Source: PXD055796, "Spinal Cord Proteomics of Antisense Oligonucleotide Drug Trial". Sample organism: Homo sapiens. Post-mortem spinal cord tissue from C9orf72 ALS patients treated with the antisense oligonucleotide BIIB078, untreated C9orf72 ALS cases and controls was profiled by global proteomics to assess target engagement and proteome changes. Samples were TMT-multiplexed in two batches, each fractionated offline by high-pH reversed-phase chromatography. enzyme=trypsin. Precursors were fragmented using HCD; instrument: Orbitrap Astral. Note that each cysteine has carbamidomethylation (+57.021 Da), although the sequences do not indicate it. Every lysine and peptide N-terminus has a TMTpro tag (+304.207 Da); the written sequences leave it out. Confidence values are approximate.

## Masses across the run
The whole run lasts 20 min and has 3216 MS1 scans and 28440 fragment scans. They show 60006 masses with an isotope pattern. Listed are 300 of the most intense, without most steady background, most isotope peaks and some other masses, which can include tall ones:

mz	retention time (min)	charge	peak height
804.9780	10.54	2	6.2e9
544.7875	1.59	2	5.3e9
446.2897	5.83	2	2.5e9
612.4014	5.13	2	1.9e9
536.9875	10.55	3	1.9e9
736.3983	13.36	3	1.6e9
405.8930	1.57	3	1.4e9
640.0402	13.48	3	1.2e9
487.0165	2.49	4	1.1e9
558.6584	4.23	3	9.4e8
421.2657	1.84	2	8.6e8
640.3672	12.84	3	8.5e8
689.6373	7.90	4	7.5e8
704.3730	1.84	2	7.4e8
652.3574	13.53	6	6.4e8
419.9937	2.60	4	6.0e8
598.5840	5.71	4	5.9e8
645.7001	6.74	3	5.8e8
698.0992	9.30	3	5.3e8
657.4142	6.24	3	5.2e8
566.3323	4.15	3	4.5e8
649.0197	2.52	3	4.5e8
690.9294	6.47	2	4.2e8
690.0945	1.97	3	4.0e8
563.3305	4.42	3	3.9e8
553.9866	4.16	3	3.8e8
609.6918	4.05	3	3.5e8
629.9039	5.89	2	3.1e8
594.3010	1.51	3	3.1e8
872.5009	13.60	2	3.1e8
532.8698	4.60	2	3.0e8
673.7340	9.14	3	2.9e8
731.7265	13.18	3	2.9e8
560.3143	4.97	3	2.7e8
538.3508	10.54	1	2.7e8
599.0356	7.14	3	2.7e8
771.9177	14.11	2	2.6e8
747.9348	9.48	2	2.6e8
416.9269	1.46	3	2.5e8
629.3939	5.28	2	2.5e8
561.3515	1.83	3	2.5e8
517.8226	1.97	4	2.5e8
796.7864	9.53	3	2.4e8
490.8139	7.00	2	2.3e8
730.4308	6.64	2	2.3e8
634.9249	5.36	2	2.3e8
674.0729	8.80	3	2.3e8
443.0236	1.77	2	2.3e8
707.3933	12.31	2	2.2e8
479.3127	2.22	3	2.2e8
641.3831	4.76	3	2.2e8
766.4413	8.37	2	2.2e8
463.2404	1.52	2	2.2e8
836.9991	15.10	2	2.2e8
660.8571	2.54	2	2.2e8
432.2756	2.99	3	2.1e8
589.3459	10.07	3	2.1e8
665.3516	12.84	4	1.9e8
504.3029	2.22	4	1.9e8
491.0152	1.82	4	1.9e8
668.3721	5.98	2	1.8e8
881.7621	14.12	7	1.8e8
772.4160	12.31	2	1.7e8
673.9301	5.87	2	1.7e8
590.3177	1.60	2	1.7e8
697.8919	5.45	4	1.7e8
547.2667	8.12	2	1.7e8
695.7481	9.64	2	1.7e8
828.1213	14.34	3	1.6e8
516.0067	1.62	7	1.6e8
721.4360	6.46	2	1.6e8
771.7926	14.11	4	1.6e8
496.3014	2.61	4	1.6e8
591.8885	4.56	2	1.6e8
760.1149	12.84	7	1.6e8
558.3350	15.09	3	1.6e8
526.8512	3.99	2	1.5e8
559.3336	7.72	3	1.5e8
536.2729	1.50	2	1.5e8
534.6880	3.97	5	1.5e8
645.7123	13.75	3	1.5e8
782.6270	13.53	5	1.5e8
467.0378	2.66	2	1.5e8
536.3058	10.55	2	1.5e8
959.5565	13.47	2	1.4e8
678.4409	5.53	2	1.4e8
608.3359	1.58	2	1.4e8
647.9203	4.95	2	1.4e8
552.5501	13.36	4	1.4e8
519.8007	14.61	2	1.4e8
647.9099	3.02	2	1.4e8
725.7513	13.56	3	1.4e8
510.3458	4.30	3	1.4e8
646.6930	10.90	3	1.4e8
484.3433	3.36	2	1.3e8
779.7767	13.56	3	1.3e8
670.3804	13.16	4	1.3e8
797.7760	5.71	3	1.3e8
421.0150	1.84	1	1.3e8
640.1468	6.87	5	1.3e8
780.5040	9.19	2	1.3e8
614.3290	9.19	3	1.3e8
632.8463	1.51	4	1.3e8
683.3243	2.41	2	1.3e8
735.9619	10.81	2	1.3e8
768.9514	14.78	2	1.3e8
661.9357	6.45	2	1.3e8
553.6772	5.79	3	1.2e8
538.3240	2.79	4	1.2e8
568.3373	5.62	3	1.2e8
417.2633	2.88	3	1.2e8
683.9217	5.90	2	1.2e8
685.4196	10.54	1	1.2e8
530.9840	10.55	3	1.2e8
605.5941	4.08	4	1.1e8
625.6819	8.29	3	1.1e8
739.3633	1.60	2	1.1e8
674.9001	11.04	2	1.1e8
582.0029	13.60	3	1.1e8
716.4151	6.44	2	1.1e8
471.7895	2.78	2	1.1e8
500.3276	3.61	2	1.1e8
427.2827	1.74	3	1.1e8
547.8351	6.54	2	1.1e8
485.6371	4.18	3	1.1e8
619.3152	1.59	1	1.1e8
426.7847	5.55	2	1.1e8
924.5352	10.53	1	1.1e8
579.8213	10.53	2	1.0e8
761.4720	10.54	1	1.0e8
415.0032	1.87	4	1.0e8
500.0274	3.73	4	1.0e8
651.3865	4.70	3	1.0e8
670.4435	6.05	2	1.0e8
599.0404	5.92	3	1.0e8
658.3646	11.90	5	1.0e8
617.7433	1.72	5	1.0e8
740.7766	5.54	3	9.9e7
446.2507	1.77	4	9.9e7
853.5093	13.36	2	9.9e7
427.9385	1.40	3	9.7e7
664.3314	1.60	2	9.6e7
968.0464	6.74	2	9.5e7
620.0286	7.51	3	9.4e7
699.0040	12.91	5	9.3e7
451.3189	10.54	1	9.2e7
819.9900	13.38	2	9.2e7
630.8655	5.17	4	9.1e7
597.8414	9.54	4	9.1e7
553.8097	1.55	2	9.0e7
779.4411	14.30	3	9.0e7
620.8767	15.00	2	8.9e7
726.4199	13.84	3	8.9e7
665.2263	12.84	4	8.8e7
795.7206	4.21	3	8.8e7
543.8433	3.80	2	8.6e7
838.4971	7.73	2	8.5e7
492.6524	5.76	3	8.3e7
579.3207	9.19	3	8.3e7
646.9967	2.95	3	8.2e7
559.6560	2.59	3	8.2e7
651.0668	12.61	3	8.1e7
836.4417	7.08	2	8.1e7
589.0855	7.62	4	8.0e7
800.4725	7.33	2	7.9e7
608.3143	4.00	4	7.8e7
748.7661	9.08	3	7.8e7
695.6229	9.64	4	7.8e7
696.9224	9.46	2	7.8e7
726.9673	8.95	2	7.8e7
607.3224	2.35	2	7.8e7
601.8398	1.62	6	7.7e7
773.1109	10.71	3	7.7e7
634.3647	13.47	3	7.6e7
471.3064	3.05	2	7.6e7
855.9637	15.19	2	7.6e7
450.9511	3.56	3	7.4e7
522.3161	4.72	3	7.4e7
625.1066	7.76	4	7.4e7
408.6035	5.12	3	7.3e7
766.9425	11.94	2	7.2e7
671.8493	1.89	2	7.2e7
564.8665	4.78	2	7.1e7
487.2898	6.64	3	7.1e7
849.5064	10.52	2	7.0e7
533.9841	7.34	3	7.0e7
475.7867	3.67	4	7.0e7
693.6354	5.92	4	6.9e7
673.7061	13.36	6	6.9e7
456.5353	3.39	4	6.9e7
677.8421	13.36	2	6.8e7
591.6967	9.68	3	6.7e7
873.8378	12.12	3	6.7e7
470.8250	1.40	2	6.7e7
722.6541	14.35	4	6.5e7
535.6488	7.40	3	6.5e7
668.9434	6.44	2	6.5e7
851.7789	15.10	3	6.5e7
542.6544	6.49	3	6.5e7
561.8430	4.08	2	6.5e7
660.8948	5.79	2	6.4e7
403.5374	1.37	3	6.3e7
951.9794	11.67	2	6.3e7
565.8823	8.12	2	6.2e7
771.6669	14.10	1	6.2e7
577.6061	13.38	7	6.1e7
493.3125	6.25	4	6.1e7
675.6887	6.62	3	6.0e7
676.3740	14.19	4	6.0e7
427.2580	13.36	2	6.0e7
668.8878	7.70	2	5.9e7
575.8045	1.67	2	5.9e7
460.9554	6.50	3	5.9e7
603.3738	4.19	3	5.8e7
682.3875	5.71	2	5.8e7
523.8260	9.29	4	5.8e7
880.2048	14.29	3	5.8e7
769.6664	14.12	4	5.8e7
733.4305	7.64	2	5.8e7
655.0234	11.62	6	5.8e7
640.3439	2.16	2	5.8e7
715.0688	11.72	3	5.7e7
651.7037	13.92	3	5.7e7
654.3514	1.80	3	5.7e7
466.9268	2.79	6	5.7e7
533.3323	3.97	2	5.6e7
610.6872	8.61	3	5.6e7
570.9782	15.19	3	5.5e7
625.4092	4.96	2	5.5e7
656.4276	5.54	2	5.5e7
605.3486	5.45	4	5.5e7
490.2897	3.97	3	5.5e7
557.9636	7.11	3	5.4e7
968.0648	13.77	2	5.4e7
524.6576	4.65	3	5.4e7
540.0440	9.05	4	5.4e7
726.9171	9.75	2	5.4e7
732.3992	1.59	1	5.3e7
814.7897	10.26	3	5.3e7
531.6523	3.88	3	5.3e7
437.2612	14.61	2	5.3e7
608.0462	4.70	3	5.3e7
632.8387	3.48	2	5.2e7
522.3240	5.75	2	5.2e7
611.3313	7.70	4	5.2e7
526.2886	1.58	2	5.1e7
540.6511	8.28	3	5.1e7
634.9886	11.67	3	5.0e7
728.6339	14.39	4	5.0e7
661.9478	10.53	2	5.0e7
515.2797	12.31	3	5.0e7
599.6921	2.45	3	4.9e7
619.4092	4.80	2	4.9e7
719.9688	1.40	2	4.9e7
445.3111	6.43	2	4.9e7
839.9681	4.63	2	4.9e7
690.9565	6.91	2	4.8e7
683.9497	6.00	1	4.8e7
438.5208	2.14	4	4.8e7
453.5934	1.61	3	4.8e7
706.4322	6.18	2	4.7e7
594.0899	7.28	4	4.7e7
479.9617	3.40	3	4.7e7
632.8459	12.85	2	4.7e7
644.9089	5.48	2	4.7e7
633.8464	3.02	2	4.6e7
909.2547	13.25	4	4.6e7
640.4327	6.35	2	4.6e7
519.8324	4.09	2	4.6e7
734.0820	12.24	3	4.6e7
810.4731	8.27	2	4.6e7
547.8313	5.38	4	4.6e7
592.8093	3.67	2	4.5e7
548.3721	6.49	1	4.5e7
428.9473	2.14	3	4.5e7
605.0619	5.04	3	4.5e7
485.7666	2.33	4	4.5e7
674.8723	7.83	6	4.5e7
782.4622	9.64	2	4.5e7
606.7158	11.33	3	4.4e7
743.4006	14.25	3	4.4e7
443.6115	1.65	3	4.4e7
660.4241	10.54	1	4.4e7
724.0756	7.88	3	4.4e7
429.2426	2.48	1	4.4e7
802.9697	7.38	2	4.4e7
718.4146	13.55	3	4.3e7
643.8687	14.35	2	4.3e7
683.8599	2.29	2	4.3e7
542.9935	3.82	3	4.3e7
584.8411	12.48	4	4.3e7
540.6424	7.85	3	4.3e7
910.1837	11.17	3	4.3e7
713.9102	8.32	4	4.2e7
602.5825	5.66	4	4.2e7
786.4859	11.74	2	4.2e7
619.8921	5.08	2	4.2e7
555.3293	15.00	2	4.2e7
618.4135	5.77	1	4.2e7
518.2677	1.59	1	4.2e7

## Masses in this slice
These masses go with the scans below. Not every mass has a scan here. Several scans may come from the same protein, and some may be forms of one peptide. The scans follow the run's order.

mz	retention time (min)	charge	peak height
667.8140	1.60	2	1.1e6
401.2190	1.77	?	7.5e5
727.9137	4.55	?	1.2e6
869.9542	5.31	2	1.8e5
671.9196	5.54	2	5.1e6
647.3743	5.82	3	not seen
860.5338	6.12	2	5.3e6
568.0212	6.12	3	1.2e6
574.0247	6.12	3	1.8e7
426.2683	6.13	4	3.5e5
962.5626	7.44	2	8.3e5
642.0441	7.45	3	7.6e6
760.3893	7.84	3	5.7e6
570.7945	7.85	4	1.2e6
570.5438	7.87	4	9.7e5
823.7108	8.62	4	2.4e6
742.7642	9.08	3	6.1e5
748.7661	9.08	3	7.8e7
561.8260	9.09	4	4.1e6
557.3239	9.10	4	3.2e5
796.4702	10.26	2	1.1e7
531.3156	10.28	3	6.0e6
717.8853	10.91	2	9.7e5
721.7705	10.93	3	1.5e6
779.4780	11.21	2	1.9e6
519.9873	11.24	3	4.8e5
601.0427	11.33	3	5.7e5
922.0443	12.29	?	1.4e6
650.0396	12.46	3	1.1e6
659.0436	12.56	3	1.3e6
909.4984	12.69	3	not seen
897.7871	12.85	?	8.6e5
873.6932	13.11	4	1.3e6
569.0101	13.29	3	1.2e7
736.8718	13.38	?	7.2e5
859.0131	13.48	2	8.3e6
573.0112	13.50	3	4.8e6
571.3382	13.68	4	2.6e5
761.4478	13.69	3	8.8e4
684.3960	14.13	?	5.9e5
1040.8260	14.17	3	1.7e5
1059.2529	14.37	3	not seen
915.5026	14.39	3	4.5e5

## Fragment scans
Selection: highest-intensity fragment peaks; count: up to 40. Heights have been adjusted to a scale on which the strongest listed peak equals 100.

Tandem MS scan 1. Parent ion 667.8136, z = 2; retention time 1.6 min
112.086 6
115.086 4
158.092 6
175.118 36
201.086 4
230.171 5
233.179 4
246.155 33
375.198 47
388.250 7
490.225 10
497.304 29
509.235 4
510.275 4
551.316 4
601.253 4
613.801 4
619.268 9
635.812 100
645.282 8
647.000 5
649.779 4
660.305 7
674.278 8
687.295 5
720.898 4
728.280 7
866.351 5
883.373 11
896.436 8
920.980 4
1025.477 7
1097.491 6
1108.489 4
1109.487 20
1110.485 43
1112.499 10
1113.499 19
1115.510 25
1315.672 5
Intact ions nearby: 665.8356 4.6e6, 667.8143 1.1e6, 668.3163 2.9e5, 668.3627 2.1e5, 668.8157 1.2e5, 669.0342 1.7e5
Shortlist:
1. M[Oxidation]YTEDEAR, probability 99%
Source protein: Acylphosphatase-2 (ACYP2, P14621)
Annotation: 175.12 (y1), 246.16 (y2), 375.20 (y3), 490.23 (y4), 619.27 (y5), 883.37 (y7), 158.09 (y1-NH3), 601.25 (y5-H2O), 866.35 (y7-NH3), 551.32 (b2-CH4SO), 896.44 (b5-CH4SO), 1025.48 (b6-CH4SO), 635.81 (prec-CH4SO²⁺), 112.09 (imm(R-NH3))

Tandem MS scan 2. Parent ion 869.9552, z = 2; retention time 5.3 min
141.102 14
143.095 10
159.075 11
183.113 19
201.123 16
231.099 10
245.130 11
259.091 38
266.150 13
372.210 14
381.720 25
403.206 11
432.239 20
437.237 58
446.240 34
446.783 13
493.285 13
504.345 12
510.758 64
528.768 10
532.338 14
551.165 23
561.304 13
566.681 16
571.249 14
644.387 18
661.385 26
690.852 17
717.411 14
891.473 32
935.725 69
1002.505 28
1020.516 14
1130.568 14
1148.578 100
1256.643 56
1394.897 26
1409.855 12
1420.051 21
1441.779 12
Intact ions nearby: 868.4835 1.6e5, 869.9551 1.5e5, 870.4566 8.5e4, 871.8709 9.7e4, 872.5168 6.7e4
Shortlist:
1. QVETEEAGVVTTAT, probability 70%
Source protein: PC4 and SFRS1-interacting protein (PSIP1, O75475), if the peptide is right
Annotation: 532.34 (b2), 661.39 (b3), 891.47 (b5), 1020.52 (b6), 1148.58 (b8), 1002.51 (b6-H2O), 1130.57 (b8-H2O), 504.35 (a2)

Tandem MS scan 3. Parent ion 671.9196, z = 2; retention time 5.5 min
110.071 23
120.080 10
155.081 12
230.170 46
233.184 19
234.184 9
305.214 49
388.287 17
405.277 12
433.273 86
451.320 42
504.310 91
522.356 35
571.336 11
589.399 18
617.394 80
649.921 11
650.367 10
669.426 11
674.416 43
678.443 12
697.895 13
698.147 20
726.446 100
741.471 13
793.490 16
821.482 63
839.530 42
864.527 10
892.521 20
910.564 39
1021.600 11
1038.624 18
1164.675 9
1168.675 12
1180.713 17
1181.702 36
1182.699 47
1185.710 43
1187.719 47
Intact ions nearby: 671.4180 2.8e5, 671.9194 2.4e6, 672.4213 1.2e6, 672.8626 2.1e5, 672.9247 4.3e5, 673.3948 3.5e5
Shortlist:
1. QALGFAK, probability 99%
Source protein: Long-chain-fatty-acid--CoA ligase ACSBG1 (ACSBG1, Q96GR2) (or a close relative)
Annotation: 451.32 (y1), 522.36 (y2), 669.43 (y3), 726.45 (y4), 839.53 (y5), 910.56 (y6), 433.27 (b1), 504.31 (b2), 617.39 (b3), 674.42 (b4), 821.48 (b5), 892.52 (b6), 405.28 (a1), 589.40 (a3), 793.49 (a5), 864.53 (a6), 120.08 (imm(F)), 305.21 (cleaved tag)

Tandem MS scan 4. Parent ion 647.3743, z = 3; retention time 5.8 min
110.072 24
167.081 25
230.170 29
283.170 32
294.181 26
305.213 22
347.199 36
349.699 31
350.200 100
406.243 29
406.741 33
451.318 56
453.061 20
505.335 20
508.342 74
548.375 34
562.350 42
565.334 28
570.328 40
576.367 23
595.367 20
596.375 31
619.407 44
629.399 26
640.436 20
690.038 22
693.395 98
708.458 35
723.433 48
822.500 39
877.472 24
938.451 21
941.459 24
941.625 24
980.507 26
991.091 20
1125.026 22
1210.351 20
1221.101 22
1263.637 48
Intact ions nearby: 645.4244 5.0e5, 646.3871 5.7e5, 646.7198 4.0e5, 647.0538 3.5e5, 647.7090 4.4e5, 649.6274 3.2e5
Shortlist:
1. LM[Oxidation]QPSLQVSQGK, probability 99%
Source protein: Glutathione S-transferase LANCL1 (LANCL1, O43813)
Annotation: 451.32 (y1), 508.34 (y2), 723.43 (y4), 822.50 (y5), 565.33 (b2), 693.40 (b3), 877.47 (b5), 305.21 (cleaved tag)

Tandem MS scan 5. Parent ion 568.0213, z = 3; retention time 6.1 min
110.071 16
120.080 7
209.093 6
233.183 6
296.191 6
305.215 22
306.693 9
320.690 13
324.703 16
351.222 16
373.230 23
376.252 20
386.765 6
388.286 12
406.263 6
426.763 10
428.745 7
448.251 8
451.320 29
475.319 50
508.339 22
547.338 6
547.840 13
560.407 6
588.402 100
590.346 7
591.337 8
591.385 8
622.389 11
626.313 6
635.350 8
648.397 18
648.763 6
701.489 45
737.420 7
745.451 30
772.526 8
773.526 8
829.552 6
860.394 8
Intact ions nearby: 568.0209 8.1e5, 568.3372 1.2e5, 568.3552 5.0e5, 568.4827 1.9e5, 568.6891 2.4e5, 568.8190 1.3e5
Shortlist:
1. AVLIAGQPGT[Dehydrated]GK, probability 90%
Source protein: RuvB-like 2 (RUVBL2, Q9Y230)
Annotation: 451.32 (y1), 508.34 (y2), 591.39 (y3), 296.19 (y3²⁺), 648.40 (y4), 324.70 (y4²⁺), 745.45 (y5), 373.23 (y5²⁺), 376.25 (b1), 475.32 (b2), 588.40 (b3), 701.49 (b4), 772.53 (b5), 829.55 (b6), 428.75 (y6-NH3²⁺), 560.41 (a3), 305.22 (cleaved tag)

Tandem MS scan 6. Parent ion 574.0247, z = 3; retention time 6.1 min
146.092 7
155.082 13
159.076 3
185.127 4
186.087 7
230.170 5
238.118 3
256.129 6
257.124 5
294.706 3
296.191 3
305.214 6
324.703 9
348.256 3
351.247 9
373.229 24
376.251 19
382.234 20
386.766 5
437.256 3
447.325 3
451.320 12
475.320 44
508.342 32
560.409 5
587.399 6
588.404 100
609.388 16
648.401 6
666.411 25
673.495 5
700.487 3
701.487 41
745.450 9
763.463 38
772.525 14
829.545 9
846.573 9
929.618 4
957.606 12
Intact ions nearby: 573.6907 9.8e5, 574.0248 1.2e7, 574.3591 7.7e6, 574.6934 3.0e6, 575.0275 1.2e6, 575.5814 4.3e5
Compared with scan 5, this peptide measures about 18.01 Da heavier. The peaks in common include that scan's b1, b2, b3, b4, b5, b6, y1 and y2. Shifted by that mass, divided by the ion's charge: that scan's y3 to 609.39, y4 to 666.41, y5 to 763.46, y5²⁺ to 382.23.
Shortlist:
1. AVLIAGQPGTGK, probability 99%
Source protein: RuvB-like 2 (RUVBL2, Q9Y230)
Annotation: 451.32 (y1), 508.34 (y2), 609.39 (y3), 666.41 (y4), 763.46 (y5), 382.23 (y5²⁺), 376.25 (b1), 475.32 (b2), 588.40 (b3), 701.49 (b4), 772.53 (b5), 829.55 (b6), 957.61 (b7), 296.19 (y3-H2O²⁺), 648.40 (y4-H2O), 324.70 (y4-H2O²⁺), 745.45 (y5-H2O), 373.23 (y5-H2O²⁺), 437.26 (y6-H2O²⁺), 348.26 (a1), 447.33 (a2), 560.41 (a3), 673.50 (a4), 155.08 (internal PG), 159.08 (internal GT), 185.13 (internal IA), 186.09 (internal GQ), 238.12 (internal PGT-H2O), 256.13 (internal PGT), 257.12 (internal AGQ), 305.21 (cleaved tag)

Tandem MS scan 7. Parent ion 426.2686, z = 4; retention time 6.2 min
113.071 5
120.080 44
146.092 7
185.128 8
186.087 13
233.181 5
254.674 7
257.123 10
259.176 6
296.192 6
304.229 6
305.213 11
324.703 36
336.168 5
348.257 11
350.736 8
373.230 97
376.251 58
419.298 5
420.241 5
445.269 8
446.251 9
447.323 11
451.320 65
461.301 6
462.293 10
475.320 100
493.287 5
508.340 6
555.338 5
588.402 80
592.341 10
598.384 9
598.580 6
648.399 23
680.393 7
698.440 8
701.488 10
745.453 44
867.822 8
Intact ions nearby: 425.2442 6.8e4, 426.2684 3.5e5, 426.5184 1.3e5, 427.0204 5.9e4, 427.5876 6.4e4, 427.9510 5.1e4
Same neutral mass as scan 5, at another charge and at about the same time. Recurring here: that scan's b4, y1, y2, y3²⁺, y4, y4²⁺, y5 and y5²⁺.
Shortlist:
1. AVLIAGQPGT[Dehydrated]GK, probability 90%
Source protein: RuvB-like 2 (RUVBL2, Q9Y230)
Annotation: 451.32 (y1), 508.34 (y2), 254.67 (y2²⁺), 296.19 (y3²⁺), 648.40 (y4), 324.70 (y4²⁺), 745.45 (y5), 373.23 (y5²⁺), 376.25 (b1), 475.32 (b2), 588.40 (b3), 701.49 (b4), 348.26 (a1), 447.32 (a2), 185.13 (internal IA), 186.09 (internal GQ), 257.12 (internal AGQ), 305.21 (cleaved tag)

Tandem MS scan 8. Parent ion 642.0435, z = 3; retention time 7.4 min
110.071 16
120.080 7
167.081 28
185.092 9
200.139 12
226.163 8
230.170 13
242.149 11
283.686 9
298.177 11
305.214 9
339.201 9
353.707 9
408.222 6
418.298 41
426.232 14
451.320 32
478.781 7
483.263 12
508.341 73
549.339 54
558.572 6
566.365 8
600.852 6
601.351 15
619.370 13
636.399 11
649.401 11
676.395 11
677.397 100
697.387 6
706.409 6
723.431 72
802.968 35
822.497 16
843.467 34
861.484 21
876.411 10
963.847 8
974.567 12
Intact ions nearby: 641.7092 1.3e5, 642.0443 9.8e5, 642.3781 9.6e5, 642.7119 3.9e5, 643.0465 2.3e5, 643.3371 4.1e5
Against scan 4, this peptide measures about 15.99 Da lighter. Shared peaks include scan 4's y1, y2, y4 and y5. Shifted by that mass: that scan's b2 to 549.34, b3 to 677.40, b5 to 861.48.
Shortlist:
1. LMQPSLQVSQGK, probability 99%
Source protein: Glutathione S-transferase LANCL1 (LANCL1, O43813)
Annotation: 451.32 (y1), 226.16 (y1²⁺), 508.34 (y2), 636.40 (y3), 723.43 (y4), 822.50 (y5), 418.30 (b1), 549.34 (b2), 677.40 (b3), 861.48 (b5), 974.57 (b6), 619.37 (y3-NH3), 706.41 (y4-NH3), 353.71 (y4-NH3²⁺), 843.47 (b5-H2O), 649.40 (a3), 167.08 (internal PS-H2O), 185.09 (internal PS), 242.15 (internal LQ), 298.18 (internal PSL), 426.23 (internal QPSL), 305.21 (cleaved tag)

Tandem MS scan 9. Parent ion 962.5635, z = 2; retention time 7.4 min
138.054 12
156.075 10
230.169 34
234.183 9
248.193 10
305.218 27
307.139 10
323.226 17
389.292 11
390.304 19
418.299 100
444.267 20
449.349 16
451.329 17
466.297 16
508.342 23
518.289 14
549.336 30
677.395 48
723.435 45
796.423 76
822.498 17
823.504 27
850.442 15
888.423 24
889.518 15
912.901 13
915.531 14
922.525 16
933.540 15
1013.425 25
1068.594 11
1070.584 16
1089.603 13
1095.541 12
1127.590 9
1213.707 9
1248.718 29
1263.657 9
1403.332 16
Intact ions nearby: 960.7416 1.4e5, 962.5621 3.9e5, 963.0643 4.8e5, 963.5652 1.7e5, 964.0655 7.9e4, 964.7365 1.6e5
Same neutral mass as scan 8, in a different charge state and at about the same time. Recurring here: that scan's b1, b2, b3, y2, y4 and y5.
Shortlist:
1. LMQPSLQVSQGK, probability 99%
Source protein: Glutathione S-transferase LANCL1 (LANCL1, O43813)
Annotation: 508.34 (y2), 723.44 (y4), 822.50 (y5), 418.30 (b1), 549.34 (b2), 677.40 (b3), 933.54 (y6-NH3), 390.30 (a1)

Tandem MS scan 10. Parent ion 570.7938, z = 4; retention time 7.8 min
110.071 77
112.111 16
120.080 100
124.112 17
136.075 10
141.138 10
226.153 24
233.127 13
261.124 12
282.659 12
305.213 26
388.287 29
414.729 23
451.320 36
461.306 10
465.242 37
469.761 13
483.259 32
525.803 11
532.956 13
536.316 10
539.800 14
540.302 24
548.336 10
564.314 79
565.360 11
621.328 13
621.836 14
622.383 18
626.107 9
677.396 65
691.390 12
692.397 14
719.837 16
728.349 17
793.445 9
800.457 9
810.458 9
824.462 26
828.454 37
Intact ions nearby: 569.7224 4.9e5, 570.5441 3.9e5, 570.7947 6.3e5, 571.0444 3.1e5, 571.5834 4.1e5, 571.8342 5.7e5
Shortlist:
1. CVLFPYGGCQGNGNK with an M+1 precursor, probability 99%
Source protein: Protein AMBP (AMBP, P02760)
Annotation: 451.32 (y1), 565.36 (y2), 622.38 (y3), 793.45 (y5), 728.35 (y11²⁺), 465.24 (b1), 564.31 (b2), 677.40 (b3), 824.46 (b4), 548.34 (y2-NH3), 719.84 (y11-NH3²⁺), 536.32 (a2), 233.13 (internal PY-CO), 261.12 (internal PY), 120.08 (imm(F)), 136.08 (imm(Y)), 305.21 (cleaved tag)

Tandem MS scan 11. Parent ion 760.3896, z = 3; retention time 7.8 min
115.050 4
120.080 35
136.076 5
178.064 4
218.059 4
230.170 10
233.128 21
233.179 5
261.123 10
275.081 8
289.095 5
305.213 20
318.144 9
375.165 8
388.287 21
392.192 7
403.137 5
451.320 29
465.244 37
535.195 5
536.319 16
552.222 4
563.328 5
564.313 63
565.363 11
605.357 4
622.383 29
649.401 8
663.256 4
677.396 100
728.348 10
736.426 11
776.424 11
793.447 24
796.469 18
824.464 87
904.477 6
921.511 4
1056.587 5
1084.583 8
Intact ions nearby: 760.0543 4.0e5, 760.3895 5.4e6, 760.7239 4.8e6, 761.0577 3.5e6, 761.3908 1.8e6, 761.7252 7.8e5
Shortlist:
1. CVLFPYGGCQGNGNK, probability 99%
Source protein: Protein AMBP (AMBP, P02760)
Annotation: 451.32 (y1), 565.36 (y2), 622.38 (y3), 736.43 (y4), 793.45 (y5), 728.35 (y11²⁺), 465.24 (b1), 564.31 (b2), 677.40 (b3), 824.46 (b4), 921.51 (b5), 1084.58 (b6), 605.36 (y3-NH3), 776.42 (y5-NH3), 904.48 (y6-NH3), 536.32 (a2), 649.40 (a3), 796.47 (a4), 1056.59 (a6), 115.05 (internal GG), 218.06 (internal GC), 233.13 (internal PY-CO), 261.12 (internal PY), 275.08 (internal GGC), 289.10 (internal CQ), 318.14 (internal PYG), 375.17 (internal PYGG), 403.14 (internal GGCQ), 535.20 (internal PYGGC), 663.26 (internal PYGGCQ), 120.08 (imm(F)), 136.08 (imm(Y)), 305.21 (cleaved tag)

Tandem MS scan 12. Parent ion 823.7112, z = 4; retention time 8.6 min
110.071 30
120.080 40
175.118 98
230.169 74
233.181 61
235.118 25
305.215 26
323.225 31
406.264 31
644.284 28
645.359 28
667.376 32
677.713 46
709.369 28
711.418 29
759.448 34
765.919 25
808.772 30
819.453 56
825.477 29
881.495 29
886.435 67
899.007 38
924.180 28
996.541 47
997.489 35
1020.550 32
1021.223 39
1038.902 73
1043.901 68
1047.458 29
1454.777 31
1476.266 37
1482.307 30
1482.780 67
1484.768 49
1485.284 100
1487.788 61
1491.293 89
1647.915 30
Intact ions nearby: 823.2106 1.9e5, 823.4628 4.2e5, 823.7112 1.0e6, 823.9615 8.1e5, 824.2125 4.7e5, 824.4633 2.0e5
Shortlist:
1. TNFSNEKTISKLEYSNFSIR with an M+1 precursor, probability 90%
Source protein: Acylphosphatase-2 (ACYP2, P14621)
Annotation: 175.12 (y1), 886.44 (y7), 1647.92 (y11), 406.26 (b1), 667.38 (b3), 997.49 (b6), 765.92 (b8²⁺), 759.45 (b12³⁺), 120.08 (imm(F)), 305.22 (cleaved tag)

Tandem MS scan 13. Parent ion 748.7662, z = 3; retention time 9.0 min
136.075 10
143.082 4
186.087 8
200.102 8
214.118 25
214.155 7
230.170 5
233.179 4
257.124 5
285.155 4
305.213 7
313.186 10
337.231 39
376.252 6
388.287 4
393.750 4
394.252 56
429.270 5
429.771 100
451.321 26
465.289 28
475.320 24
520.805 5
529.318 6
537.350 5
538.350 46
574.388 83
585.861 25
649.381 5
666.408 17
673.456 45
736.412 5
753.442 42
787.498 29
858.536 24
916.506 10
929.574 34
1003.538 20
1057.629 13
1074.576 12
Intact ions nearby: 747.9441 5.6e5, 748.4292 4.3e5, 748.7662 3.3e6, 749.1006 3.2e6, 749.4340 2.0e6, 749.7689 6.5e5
Shortlist:
1. AVVVNAAQLASYSQSK, probability 99%
Source protein: Mitochondrial 2-oxoglutarate/malate carrier protein (SLC25A11, Q02978)
Annotation: 451.32 (y1), 538.35 (y2), 666.41 (y3), 753.44 (y4), 916.51 (y5), 1003.54 (y6), 1074.58 (y7), 376.25 (b1), 475.32 (b2), 574.39 (b3), 673.46 (b4), 787.50 (b5), 858.54 (b6), 929.57 (b7), 1057.63 (b8), 649.38 (y3-NH3), 736.41 (y4-NH3), 143.08 (internal AA), 186.09 (internal NA), 200.10 (internal AQ), 214.12 (internal VN), 257.12 (internal NAA), 285.16 (internal VNA), 313.19 (internal VVN), 136.08 (imm(Y)), 305.21 (cleaved tag)

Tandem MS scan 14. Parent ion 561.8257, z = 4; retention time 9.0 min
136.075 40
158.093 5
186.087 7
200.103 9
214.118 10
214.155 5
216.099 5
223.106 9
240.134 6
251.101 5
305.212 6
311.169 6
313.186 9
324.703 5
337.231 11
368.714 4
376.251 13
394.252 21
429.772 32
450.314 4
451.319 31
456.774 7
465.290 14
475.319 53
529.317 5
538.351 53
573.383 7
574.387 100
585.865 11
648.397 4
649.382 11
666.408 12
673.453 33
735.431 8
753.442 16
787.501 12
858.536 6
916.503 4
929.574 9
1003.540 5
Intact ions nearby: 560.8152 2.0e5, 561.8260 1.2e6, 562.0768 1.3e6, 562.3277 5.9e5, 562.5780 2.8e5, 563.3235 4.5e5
The same neutral mass as scan 13, in a different charge state and at about the same time. Shared peaks include that scan's b6, b7, y1, y2, y3, y4, y5 and y6.
Shortlist:
1. AVVVNAAQLASYSQSK, probability 99%
Source protein: Mitochondrial 2-oxoglutarate/malate carrier protein (SLC25A11, Q02978)
Annotation: 451.32 (y1), 538.35 (y2), 666.41 (y3), 753.44 (y4), 916.50 (y5), 1003.54 (y6), 376.25 (b1), 475.32 (b2), 574.39 (b3), 673.45 (b4), 787.50 (b5), 858.54 (b6), 929.57 (b7), 648.40 (y3-H2O), 649.38 (y3-NH3), 324.70 (y3-H2O²⁺), 735.43 (y4-H2O), 368.71 (y4-NH3²⁺), 158.09 (internal NA-CO), 186.09 (internal NA), 200.10 (internal AQ), 214.12 (internal VN), 216.10 (internal SQ), 223.11 (internal SY-CO), 251.10 (internal SY), 313.19 (internal VVN), 136.08 (imm(Y)), 305.21 (cleaved tag)

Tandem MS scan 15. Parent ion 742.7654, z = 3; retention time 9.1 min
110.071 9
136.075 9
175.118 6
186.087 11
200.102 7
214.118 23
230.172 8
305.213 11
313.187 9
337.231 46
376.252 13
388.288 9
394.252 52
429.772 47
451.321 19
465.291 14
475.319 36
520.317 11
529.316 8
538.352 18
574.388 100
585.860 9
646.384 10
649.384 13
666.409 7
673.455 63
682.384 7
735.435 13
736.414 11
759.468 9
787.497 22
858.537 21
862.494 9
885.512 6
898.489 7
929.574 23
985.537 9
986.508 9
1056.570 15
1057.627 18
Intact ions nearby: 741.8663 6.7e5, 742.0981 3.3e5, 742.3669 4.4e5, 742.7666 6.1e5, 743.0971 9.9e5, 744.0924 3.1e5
Against scan 14, the neutral mass is about 18.00 Da lighter. Recurring here: scan 14's b3, b4, b5, b6, b7, y1, y2 and y3. Shifted by that mass: that scan's y4 to 735.44, y5 to 898.49, y6 to 985.54.
Shortlist:
1. AVVVNAAQLASYS[Dehydrated]QSK, probability 85%
Source protein: Mitochondrial 2-oxoglutarate/malate carrier protein (SLC25A11, Q02978)
Annotation: 451.32 (y1), 538.35 (y2), 666.41 (y3), 735.44 (y4), 898.49 (y5), 985.54 (y6), 1056.57 (y7), 376.25 (b1), 475.32 (b2), 574.39 (b3), 673.46 (b4), 787.50 (b5), 858.54 (b6), 929.57 (b7), 1057.63 (b8), 649.38 (y3-NH3), 186.09 (internal NA), 200.10 (internal AQ), 214.12 (internal VN), 313.19 (internal VVN), 136.08 (imm(Y)), 305.21 (cleaved tag)

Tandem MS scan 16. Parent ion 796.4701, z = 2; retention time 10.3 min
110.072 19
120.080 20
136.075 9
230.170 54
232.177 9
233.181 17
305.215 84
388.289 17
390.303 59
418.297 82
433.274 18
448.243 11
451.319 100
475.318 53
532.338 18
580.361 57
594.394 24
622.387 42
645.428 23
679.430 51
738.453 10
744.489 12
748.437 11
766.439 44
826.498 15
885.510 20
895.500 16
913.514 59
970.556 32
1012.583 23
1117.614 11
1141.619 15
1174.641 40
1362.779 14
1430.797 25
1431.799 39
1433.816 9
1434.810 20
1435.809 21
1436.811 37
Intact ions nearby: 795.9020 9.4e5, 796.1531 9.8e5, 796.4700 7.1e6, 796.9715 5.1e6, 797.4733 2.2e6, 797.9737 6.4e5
Shortlist:
1. IGFGSFVEK, probability 85%
2. LGFGSFVEK, probability 10%
Leucine and isoleucine cannot be told apart here.
Source protein: Integrin beta-1 (ITGB1, P05556) (or a close relative)
Annotation, assuming the first: 451.32 (y1), 580.36 (y2), 679.43 (y3), 826.50 (y4), 970.56 (y6), 1117.61 (y7), 1174.64 (y8), 418.30 (b1), 475.32 (b2), 622.39 (b3), 766.44 (b5), 913.51 (b6), 1012.58 (b7), 1141.62 (b8), 748.44 (b5-H2O), 895.50 (b6-H2O), 390.30 (a1), 594.39 (a3), 885.51 (a6), 120.08 (imm(F)), 305.22 (cleaved tag)

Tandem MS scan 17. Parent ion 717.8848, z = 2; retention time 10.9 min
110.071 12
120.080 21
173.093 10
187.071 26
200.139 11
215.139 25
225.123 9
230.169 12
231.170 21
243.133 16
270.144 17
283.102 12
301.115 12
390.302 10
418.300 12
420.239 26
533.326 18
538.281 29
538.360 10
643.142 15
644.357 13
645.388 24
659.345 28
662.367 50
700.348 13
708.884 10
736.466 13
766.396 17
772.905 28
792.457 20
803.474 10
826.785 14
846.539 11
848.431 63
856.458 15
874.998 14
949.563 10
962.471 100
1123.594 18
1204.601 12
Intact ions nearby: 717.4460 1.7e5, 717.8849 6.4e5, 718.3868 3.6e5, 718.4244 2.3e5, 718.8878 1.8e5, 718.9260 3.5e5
Shortlist:
1. DLEGENIEIV, probability 99%
Source protein: Heterogeneous nuclear ribonucleoprotein Q (SYNCRIP, O60506)
Annotation: 231.17 (y2), 420.24 (b1), 533.33 (b2), 662.37 (b3), 848.43 (b5), 962.47 (b6), 1204.60 (b8), 644.36 (b3-H2O), 708.88 (prec-H2O²⁺), 283.10 (internal GEN-H2O), 301.12 (internal GEN)

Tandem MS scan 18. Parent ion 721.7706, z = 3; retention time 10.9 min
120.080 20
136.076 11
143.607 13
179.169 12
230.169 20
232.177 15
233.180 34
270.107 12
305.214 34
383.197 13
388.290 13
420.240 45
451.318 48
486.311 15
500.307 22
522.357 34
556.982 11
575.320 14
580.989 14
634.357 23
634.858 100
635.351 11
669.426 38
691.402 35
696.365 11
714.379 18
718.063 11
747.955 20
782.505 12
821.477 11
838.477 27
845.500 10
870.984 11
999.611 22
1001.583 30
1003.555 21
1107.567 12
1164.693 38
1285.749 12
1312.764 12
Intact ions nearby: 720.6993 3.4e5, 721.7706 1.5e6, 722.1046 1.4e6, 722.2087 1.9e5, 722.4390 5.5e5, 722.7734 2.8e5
Shortlist:
1. DFKPGDLIFAK, probability 99%
Source protein: PC4 and SFRS1-interacting protein (PSIP1, O75475)
Annotation: 451.32 (y1), 522.36 (y2), 669.43 (y3), 782.51 (y4), 1164.69 (y8), 420.24 (b1), 999.61 (b3), 500.31 (b3²⁺), 634.86 (b6²⁺), 691.40 (b7²⁺), 821.48 (b9²⁺), 270.11 (internal PGD), 120.08 (imm(F)), 305.21 (cleaved tag)

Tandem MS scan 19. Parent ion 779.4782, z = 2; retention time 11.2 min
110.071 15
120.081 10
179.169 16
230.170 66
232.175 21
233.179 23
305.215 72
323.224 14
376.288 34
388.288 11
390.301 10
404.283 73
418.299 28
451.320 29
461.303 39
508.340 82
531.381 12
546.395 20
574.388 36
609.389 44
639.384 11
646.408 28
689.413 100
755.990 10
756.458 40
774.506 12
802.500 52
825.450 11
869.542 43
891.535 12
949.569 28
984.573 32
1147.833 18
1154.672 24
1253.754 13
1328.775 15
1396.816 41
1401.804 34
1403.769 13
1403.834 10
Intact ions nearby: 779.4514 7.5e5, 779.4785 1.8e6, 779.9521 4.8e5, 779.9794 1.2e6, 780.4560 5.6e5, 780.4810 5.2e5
Shortlist:
1. VGIDIFTGK, probability 99%
Source protein: Eukaryotic translation initiation factor 5A-1 (EIF5A, P63241) (or a close relative)
Annotation: 451.32 (y1), 508.34 (y2), 609.39 (y3), 756.46 (y4), 869.54 (y5), 984.57 (y6), 1154.67 (y8), 404.28 (b1), 461.30 (b2), 574.39 (b3), 689.41 (b4), 802.50 (b5), 949.57 (b6), 376.29 (a1), 546.40 (a3), 774.51 (a5), 120.08 (imm(F)), 305.22 (cleaved tag)

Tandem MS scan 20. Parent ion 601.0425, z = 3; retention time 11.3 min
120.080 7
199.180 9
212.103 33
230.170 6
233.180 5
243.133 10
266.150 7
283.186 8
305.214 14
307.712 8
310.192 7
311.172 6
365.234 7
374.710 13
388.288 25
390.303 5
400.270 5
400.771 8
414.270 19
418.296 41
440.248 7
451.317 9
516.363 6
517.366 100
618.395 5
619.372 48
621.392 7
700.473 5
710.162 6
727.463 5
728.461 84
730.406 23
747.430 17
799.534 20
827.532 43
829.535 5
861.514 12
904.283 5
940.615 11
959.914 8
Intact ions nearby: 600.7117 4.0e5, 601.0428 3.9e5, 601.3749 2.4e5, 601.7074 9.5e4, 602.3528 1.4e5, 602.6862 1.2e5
Shortlist:
1. IVPNVLLEQ[Ammonia-loss]GK, probability 70%
Source protein: Citrate synthase, mitochondrial (CS, O75390), if the peptide is right
Annotation: 451.32 (y1), 619.37 (y3), 310.19 (y3²⁺), 374.71 (y4²⁺), 861.51 (y5), 418.30 (b1), 517.37 (b2), 728.46 (b4), 827.53 (b5), 940.62 (b6), 730.41 (y4-H2O), 390.30 (a1), 799.53 (a5), 212.10 (internal PN), 243.13 (internal LE), 311.17 (internal VPN), 305.21 (cleaved tag)

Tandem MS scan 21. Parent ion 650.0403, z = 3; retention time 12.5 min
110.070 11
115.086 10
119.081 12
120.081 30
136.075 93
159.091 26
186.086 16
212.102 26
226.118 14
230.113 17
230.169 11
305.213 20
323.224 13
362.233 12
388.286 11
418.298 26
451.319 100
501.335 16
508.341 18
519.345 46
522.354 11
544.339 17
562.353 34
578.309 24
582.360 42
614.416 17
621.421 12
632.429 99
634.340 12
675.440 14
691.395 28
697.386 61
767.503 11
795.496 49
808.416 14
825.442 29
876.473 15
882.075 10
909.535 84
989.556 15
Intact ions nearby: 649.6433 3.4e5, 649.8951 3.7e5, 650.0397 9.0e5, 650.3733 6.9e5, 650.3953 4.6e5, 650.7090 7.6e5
Shortlist:
1. LTLYNLTQDMK, probability 99%
Source protein: Glutathione S-transferase LANCL1 (LANCL1, O43813)
Annotation: 451.32 (y1), 582.36 (y2), 697.39 (y3), 825.44 (y4), 418.30 (b1), 519.35 (b2), 632.43 (b3), 795.50 (b4), 909.54 (b5), 808.42 (y4-NH3), 501.34 (b2-H2O), 614.42 (b3-H2O), 212.10 (internal TQ-H2O), 230.11 (internal TQ), 136.08 (imm(Y)), 305.21 (cleaved tag)

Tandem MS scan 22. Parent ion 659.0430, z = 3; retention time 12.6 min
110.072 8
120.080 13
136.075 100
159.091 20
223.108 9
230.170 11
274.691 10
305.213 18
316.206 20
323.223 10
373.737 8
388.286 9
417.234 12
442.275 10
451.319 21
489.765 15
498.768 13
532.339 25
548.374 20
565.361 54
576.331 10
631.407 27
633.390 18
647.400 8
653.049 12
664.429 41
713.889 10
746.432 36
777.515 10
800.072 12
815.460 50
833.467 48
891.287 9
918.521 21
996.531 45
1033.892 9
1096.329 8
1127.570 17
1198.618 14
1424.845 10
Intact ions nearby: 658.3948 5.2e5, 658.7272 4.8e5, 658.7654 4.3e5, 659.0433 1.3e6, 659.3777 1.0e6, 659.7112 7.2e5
Shortlist:
1. NLVDSYMAIVNK, probability 99%
Source protein: Dynamin-1 (DNM1, Q05193) (or a close relative)
Annotation: 451.32 (y1), 565.36 (y2), 664.43 (y3), 777.52 (y4), 532.34 (b2), 631.41 (b3), 746.43 (b4), 833.47 (b5), 996.53 (b6), 1127.57 (b7), 1198.62 (b8), 647.40 (y3-NH3), 815.46 (b5-H2O), 136.08 (imm(Y)), 305.21 (cleaved tag)

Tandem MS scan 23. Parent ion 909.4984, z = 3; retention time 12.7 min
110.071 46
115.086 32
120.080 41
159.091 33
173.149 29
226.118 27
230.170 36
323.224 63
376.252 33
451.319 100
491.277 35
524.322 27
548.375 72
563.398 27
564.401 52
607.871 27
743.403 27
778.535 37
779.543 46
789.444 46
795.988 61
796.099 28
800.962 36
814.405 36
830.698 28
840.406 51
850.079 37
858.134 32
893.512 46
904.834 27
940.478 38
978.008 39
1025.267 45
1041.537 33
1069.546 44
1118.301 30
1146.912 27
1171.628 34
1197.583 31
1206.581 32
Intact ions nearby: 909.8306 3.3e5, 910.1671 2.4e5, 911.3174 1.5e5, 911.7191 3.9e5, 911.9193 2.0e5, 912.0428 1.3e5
Shortlist:
1. ADGEYWLGLQNM[Oxidation]HLLTLK, probability 90%
Source protein: Microfibril-associated glycoprotein 4 (MFAP4, P55083)
Annotation: 451.32 (y1), 564.40 (y2), 778.54 (y4), 376.25 (b1), 491.28 (b2), 840.41 (b5), 110.07 (imm(H)), 159.09 (imm(W))

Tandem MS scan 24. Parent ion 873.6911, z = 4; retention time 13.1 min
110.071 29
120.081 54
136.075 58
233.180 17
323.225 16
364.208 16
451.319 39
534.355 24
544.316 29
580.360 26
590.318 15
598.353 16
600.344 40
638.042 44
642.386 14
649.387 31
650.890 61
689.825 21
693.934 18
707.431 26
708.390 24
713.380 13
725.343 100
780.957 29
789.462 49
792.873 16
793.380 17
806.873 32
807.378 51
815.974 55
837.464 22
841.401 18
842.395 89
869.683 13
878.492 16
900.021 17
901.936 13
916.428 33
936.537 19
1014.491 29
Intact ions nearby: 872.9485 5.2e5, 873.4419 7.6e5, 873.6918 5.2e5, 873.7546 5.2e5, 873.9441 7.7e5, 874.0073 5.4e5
Shortlist:
1. GYGLCHGSAGNAYAFLTLYNLTQDM[Oxidation]K with an M+2 precursor, probability 90%
Source protein: Glutathione S-transferase LANCL1 (LANCL1, O43813)
Annotation: 451.32 (y1), 598.35 (y2), 713.38 (y3), 689.83 (b11²⁺), 725.34 (b12²⁺), 806.87 (b13²⁺), 842.40 (b14²⁺), 534.36 (y2-CH4SO), 878.49 (y5-CH4SO), 110.07 (imm(H)), 120.08 (imm(F)), 136.08 (imm(Y)), 807.38 (b13²⁺+i)

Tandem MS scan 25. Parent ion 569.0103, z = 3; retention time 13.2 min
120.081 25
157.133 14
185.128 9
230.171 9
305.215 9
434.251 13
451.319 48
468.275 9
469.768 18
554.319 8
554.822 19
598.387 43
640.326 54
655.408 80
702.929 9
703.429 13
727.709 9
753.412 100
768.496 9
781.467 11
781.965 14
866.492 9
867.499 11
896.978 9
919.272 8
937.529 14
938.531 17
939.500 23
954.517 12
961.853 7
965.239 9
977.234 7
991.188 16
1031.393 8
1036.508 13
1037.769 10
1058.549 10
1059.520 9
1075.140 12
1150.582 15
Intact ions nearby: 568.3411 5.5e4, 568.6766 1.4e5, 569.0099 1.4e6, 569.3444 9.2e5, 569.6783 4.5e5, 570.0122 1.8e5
Shortlist:
1. YGDLIALGFK, probability 99%
Source protein: Long-chain-fatty-acid--CoA ligase ACSBG1 (ACSBG1, Q96GR2)
Annotation: 451.32 (y1), 598.39 (y2), 655.41 (y3), 768.50 (y4), 468.28 (b1), 640.33 (b3), 753.41 (b4), 866.49 (b5), 937.53 (b6), 157.13 (internal IA-CO), 185.13 (internal IA), 120.08 (imm(F)), 305.22 (cleaved tag)

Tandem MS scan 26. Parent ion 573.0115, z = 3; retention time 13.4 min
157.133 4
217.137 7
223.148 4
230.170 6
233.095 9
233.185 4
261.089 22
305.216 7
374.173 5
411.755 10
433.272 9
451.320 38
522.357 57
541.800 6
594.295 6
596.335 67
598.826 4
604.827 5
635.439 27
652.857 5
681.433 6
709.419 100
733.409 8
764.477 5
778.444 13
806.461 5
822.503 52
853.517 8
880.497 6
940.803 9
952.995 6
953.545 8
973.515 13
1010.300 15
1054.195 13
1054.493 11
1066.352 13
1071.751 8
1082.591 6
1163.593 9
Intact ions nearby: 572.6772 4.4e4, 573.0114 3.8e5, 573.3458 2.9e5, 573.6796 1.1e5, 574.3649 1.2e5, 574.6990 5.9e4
Shortlist:
1. GAYLLMELAK, probability 99%
Source protein: Monoglyceride lipase (MGLL, Q99685)
Annotation: 451.32 (y1), 522.36 (y2), 635.44 (y3), 764.48 (y4), 433.27 (b2), 596.34 (b3), 709.42 (b4), 822.50 (b5), 953.55 (b6), 1082.59 (b7), 233.10 (internal ME-CO), 261.09 (internal ME), 374.17 (internal LME), 305.22 (cleaved tag)

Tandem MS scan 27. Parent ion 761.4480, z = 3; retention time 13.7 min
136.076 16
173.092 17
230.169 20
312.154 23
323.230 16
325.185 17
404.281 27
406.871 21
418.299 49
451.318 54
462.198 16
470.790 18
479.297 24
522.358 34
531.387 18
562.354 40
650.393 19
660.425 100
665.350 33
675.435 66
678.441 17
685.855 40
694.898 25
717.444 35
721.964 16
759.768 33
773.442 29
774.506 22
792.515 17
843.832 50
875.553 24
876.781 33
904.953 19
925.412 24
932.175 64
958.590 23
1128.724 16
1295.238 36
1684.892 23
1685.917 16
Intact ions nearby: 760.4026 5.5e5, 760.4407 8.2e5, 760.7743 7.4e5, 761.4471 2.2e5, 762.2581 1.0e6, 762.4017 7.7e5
Shortlist:
1. ISGLVTTAASMPVDIAK, probability 90%
Source protein: Mitochondrial 2-oxoglutarate/malate carrier protein (SLC25A11, Q02978)
Annotation: 451.32 (y1), 522.36 (y2), 418.30 (b1), 562.35 (b3), 675.44 (b4), 774.51 (b5), 875.55 (b6), 958.59 (b7-H2O), 312.15 (internal PVD)

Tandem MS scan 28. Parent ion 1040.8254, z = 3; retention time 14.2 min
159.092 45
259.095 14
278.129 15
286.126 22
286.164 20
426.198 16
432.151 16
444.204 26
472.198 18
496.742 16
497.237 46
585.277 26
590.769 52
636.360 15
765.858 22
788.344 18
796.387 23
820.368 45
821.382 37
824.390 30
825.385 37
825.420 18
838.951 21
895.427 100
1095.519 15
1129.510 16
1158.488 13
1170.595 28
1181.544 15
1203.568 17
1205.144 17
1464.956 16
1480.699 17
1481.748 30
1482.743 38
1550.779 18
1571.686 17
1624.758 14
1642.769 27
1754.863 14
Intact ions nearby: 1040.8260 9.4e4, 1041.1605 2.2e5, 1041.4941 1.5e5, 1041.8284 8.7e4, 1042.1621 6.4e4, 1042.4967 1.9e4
Shortlist:
1. GSSGACAPMGWLCPSSASNLWLYTSR, probability 60%
Source protein: Cadherin EGF LAG seven-pass G-type receptor 2 (CELSR2, Q9HCU4), if the peptide is right
Annotation: 825.42 (y6), 1481.75 (y13), 821.38 (y14²⁺), 1754.86 (y15), 824.39 (b6), 895.43 (b7), 1624.76 (y14-NH3), 472.20 (internal PMGW), 159.09 (imm(W)), 1482.74 (y13+i)

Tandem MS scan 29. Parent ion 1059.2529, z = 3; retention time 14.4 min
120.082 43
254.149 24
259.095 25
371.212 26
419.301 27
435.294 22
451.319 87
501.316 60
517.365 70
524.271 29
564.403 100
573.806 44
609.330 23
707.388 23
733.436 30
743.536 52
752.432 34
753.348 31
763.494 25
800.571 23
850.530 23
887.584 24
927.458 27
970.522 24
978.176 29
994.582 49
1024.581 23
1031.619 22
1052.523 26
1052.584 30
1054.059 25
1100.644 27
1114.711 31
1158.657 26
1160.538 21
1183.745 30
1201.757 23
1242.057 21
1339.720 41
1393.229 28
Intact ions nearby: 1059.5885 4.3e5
Shortlist:
1. VLILGSGGLSIGQAGEFDYSGSQAIK, probability 90%
Source protein: Multifunctional protein CAD (CAD, P27708)
Annotation: 451.32 (y1), 564.40 (y2), 763.49 (y4), 850.53 (y5), 994.58 (y7), 517.37 (b2), 743.54 (b4), 887.58 (b6), 1114.71 (b9), 1201.76 (b10), 1183.75 (b10-H2O), 120.08 (imm(F))

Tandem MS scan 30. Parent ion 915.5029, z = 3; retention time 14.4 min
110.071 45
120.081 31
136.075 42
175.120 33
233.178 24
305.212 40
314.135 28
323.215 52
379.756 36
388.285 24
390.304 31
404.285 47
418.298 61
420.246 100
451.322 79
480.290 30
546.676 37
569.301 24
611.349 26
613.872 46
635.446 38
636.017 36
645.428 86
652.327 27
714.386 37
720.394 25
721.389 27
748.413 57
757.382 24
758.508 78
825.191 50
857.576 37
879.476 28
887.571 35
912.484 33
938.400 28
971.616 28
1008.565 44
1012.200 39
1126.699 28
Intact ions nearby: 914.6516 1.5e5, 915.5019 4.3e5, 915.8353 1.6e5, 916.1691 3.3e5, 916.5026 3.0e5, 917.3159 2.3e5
Shortlist:
1. VLQLVNATTEYAEFLHCK, probability 99%
Source protein: Dynamin-1 (DNM1, Q05193)
Annotation: 451.32 (y1), 611.35 (y2), 748.41 (y3), 1008.57 (y5), 569.30 (y6²⁺), 404.29 (b1), 645.43 (b3), 758.51 (b4), 857.58 (b5), 971.62 (b6), 1126.70 (b8-NH3), 110.07 (imm(H)), 120.08 (imm(F)), 136.08 (imm(Y)), 305.21 (cleaved tag)

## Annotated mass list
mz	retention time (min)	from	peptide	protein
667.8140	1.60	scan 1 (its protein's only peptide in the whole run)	M[Oxidation]YTEDEAR	ACYP2 (rests on one peptide)
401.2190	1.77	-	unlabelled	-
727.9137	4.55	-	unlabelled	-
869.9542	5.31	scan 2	QVETEEAGVVTTAT (uncertain)	PSIP1, if the peptide is right
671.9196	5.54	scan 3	QALGFAK	ACSBG1 (or a close relative)
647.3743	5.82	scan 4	LM[Oxidation]QPSLQVSQGK	LANCL1
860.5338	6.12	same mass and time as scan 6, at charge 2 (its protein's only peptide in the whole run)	AVLIAGQPGTGK	RUVBL2 (rests on one peptide)
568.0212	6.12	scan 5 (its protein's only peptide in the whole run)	AVLIAGQPGT[Dehydrated]GK	RUVBL2 (rests on one peptide)
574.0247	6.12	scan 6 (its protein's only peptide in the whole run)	AVLIAGQPGTGK	RUVBL2 (rests on one peptide)
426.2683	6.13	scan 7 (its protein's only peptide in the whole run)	AVLIAGQPGT[Dehydrated]GK	RUVBL2 (rests on one peptide)
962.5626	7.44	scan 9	LMQPSLQVSQGK	LANCL1
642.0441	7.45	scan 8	LMQPSLQVSQGK	LANCL1
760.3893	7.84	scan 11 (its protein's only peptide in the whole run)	CVLFPYGGCQGNGNK	AMBP (rests on one peptide)
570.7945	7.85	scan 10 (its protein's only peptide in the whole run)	CVLFPYGGCQGNGNK with an M+1 precursor	AMBP (rests on one peptide)
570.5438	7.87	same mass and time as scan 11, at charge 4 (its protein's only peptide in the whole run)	CVLFPYGGCQGNGNK	AMBP (rests on one peptide)
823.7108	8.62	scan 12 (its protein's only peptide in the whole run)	TNFSNEKTISKLEYSNFSIR with an M+1 precursor	ACYP2 (rests on one peptide)
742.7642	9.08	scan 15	AVVVNAAQLASYS[Dehydrated]QSK	SLC25A11
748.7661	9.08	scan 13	AVVVNAAQLASYSQSK	SLC25A11
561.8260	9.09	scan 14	AVVVNAAQLASYSQSK	SLC25A11
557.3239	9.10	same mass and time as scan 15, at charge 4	AVVVNAAQLASYS[Dehydrated]QSK	SLC25A11
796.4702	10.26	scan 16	IGFGSFVEK	ITGB1 (or a close relative)
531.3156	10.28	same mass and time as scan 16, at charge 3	IGFGSFVEK	ITGB1 (or a close relative)
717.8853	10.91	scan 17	DLEGENIEIV	SYNCRIP
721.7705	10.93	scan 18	DFKPGDLIFAK	PSIP1
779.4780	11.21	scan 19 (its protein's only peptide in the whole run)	VGIDIFTGK	EIF5A (or a close relative) (rests on one peptide)
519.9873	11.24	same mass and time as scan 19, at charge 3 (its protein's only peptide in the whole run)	VGIDIFTGK	EIF5A (or a close relative) (rests on one peptide)
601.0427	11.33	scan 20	IVPNVLLEQ[Ammonia-loss]GK (uncertain)	CS, if the peptide is right
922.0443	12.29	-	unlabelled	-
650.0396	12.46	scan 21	LTLYNLTQDMK	LANCL1
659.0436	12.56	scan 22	NLVDSYMAIVNK	DNM1 (or a close relative)
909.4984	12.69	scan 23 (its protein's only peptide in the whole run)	ADGEYWLGLQNM[Oxidation]HLLTLK	MFAP4 (rests on one peptide)
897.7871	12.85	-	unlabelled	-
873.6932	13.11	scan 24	GYGLCHGSAGNAYAFLTLYNLTQDM[Oxidation]K with an M+2 precursor	LANCL1
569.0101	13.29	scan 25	YGDLIALGFK	ACSBG1
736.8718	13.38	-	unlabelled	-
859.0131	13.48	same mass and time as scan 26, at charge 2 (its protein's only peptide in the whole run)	GAYLLMELAK	MGLL (rests on one peptide)
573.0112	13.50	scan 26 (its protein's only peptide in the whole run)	GAYLLMELAK	MGLL (rests on one peptide)
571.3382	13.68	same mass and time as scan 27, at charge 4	ISGLVTTAASMPVDIAK	SLC25A11
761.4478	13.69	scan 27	ISGLVTTAASMPVDIAK	SLC25A11
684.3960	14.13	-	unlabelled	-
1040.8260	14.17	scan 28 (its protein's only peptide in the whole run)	GSSGACAPMGWLCPSSASNLWLYTSR (uncertain)	CELSR2, if the peptide is right (rests on one peptide)
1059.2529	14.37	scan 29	VLILGSGGLSIGQAGEFDYSGSQAIK	CAD
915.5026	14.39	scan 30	VLQLVNATTEYAEFLHCK	DNM1

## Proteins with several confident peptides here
- Scans 1 and 12: 2 peptides of Acylphosphatase-2 (ACYP2, P14621). These scans cover residues 25-32 and 79-98 of its 99 residues.
- Scans 3 and 25: 2 peptides of Long-chain-fatty-acid--CoA ligase ACSBG1 (ACSBG1, Q96GR2). These scans cover residues 116-125 and 438-444 of its 724 residues. 1 of the peptides could also come from a close relative.
- Scans 4, 8, 9, 21 and 24: 3 peptides of Glutathione S-transferase LANCL1 (LANCL1, O43813). These scans cover residues 228-239 and 318-343 of its 399 residues.
- Scans 13, 14, 15 and 27: 2 peptides of Mitochondrial 2-oxoglutarate/malate carrier protein (SLC25A11, Q02978). These scans cover residues 191-206 and 228-244 of its 314 residues.
- Scans 22 and 30: 2 peptides of Dynamin-1 (DNM1, Q05193). These scans cover residues 70-87 and 664-675 of its 864 residues. 1 of the peptides could also come from a close relative.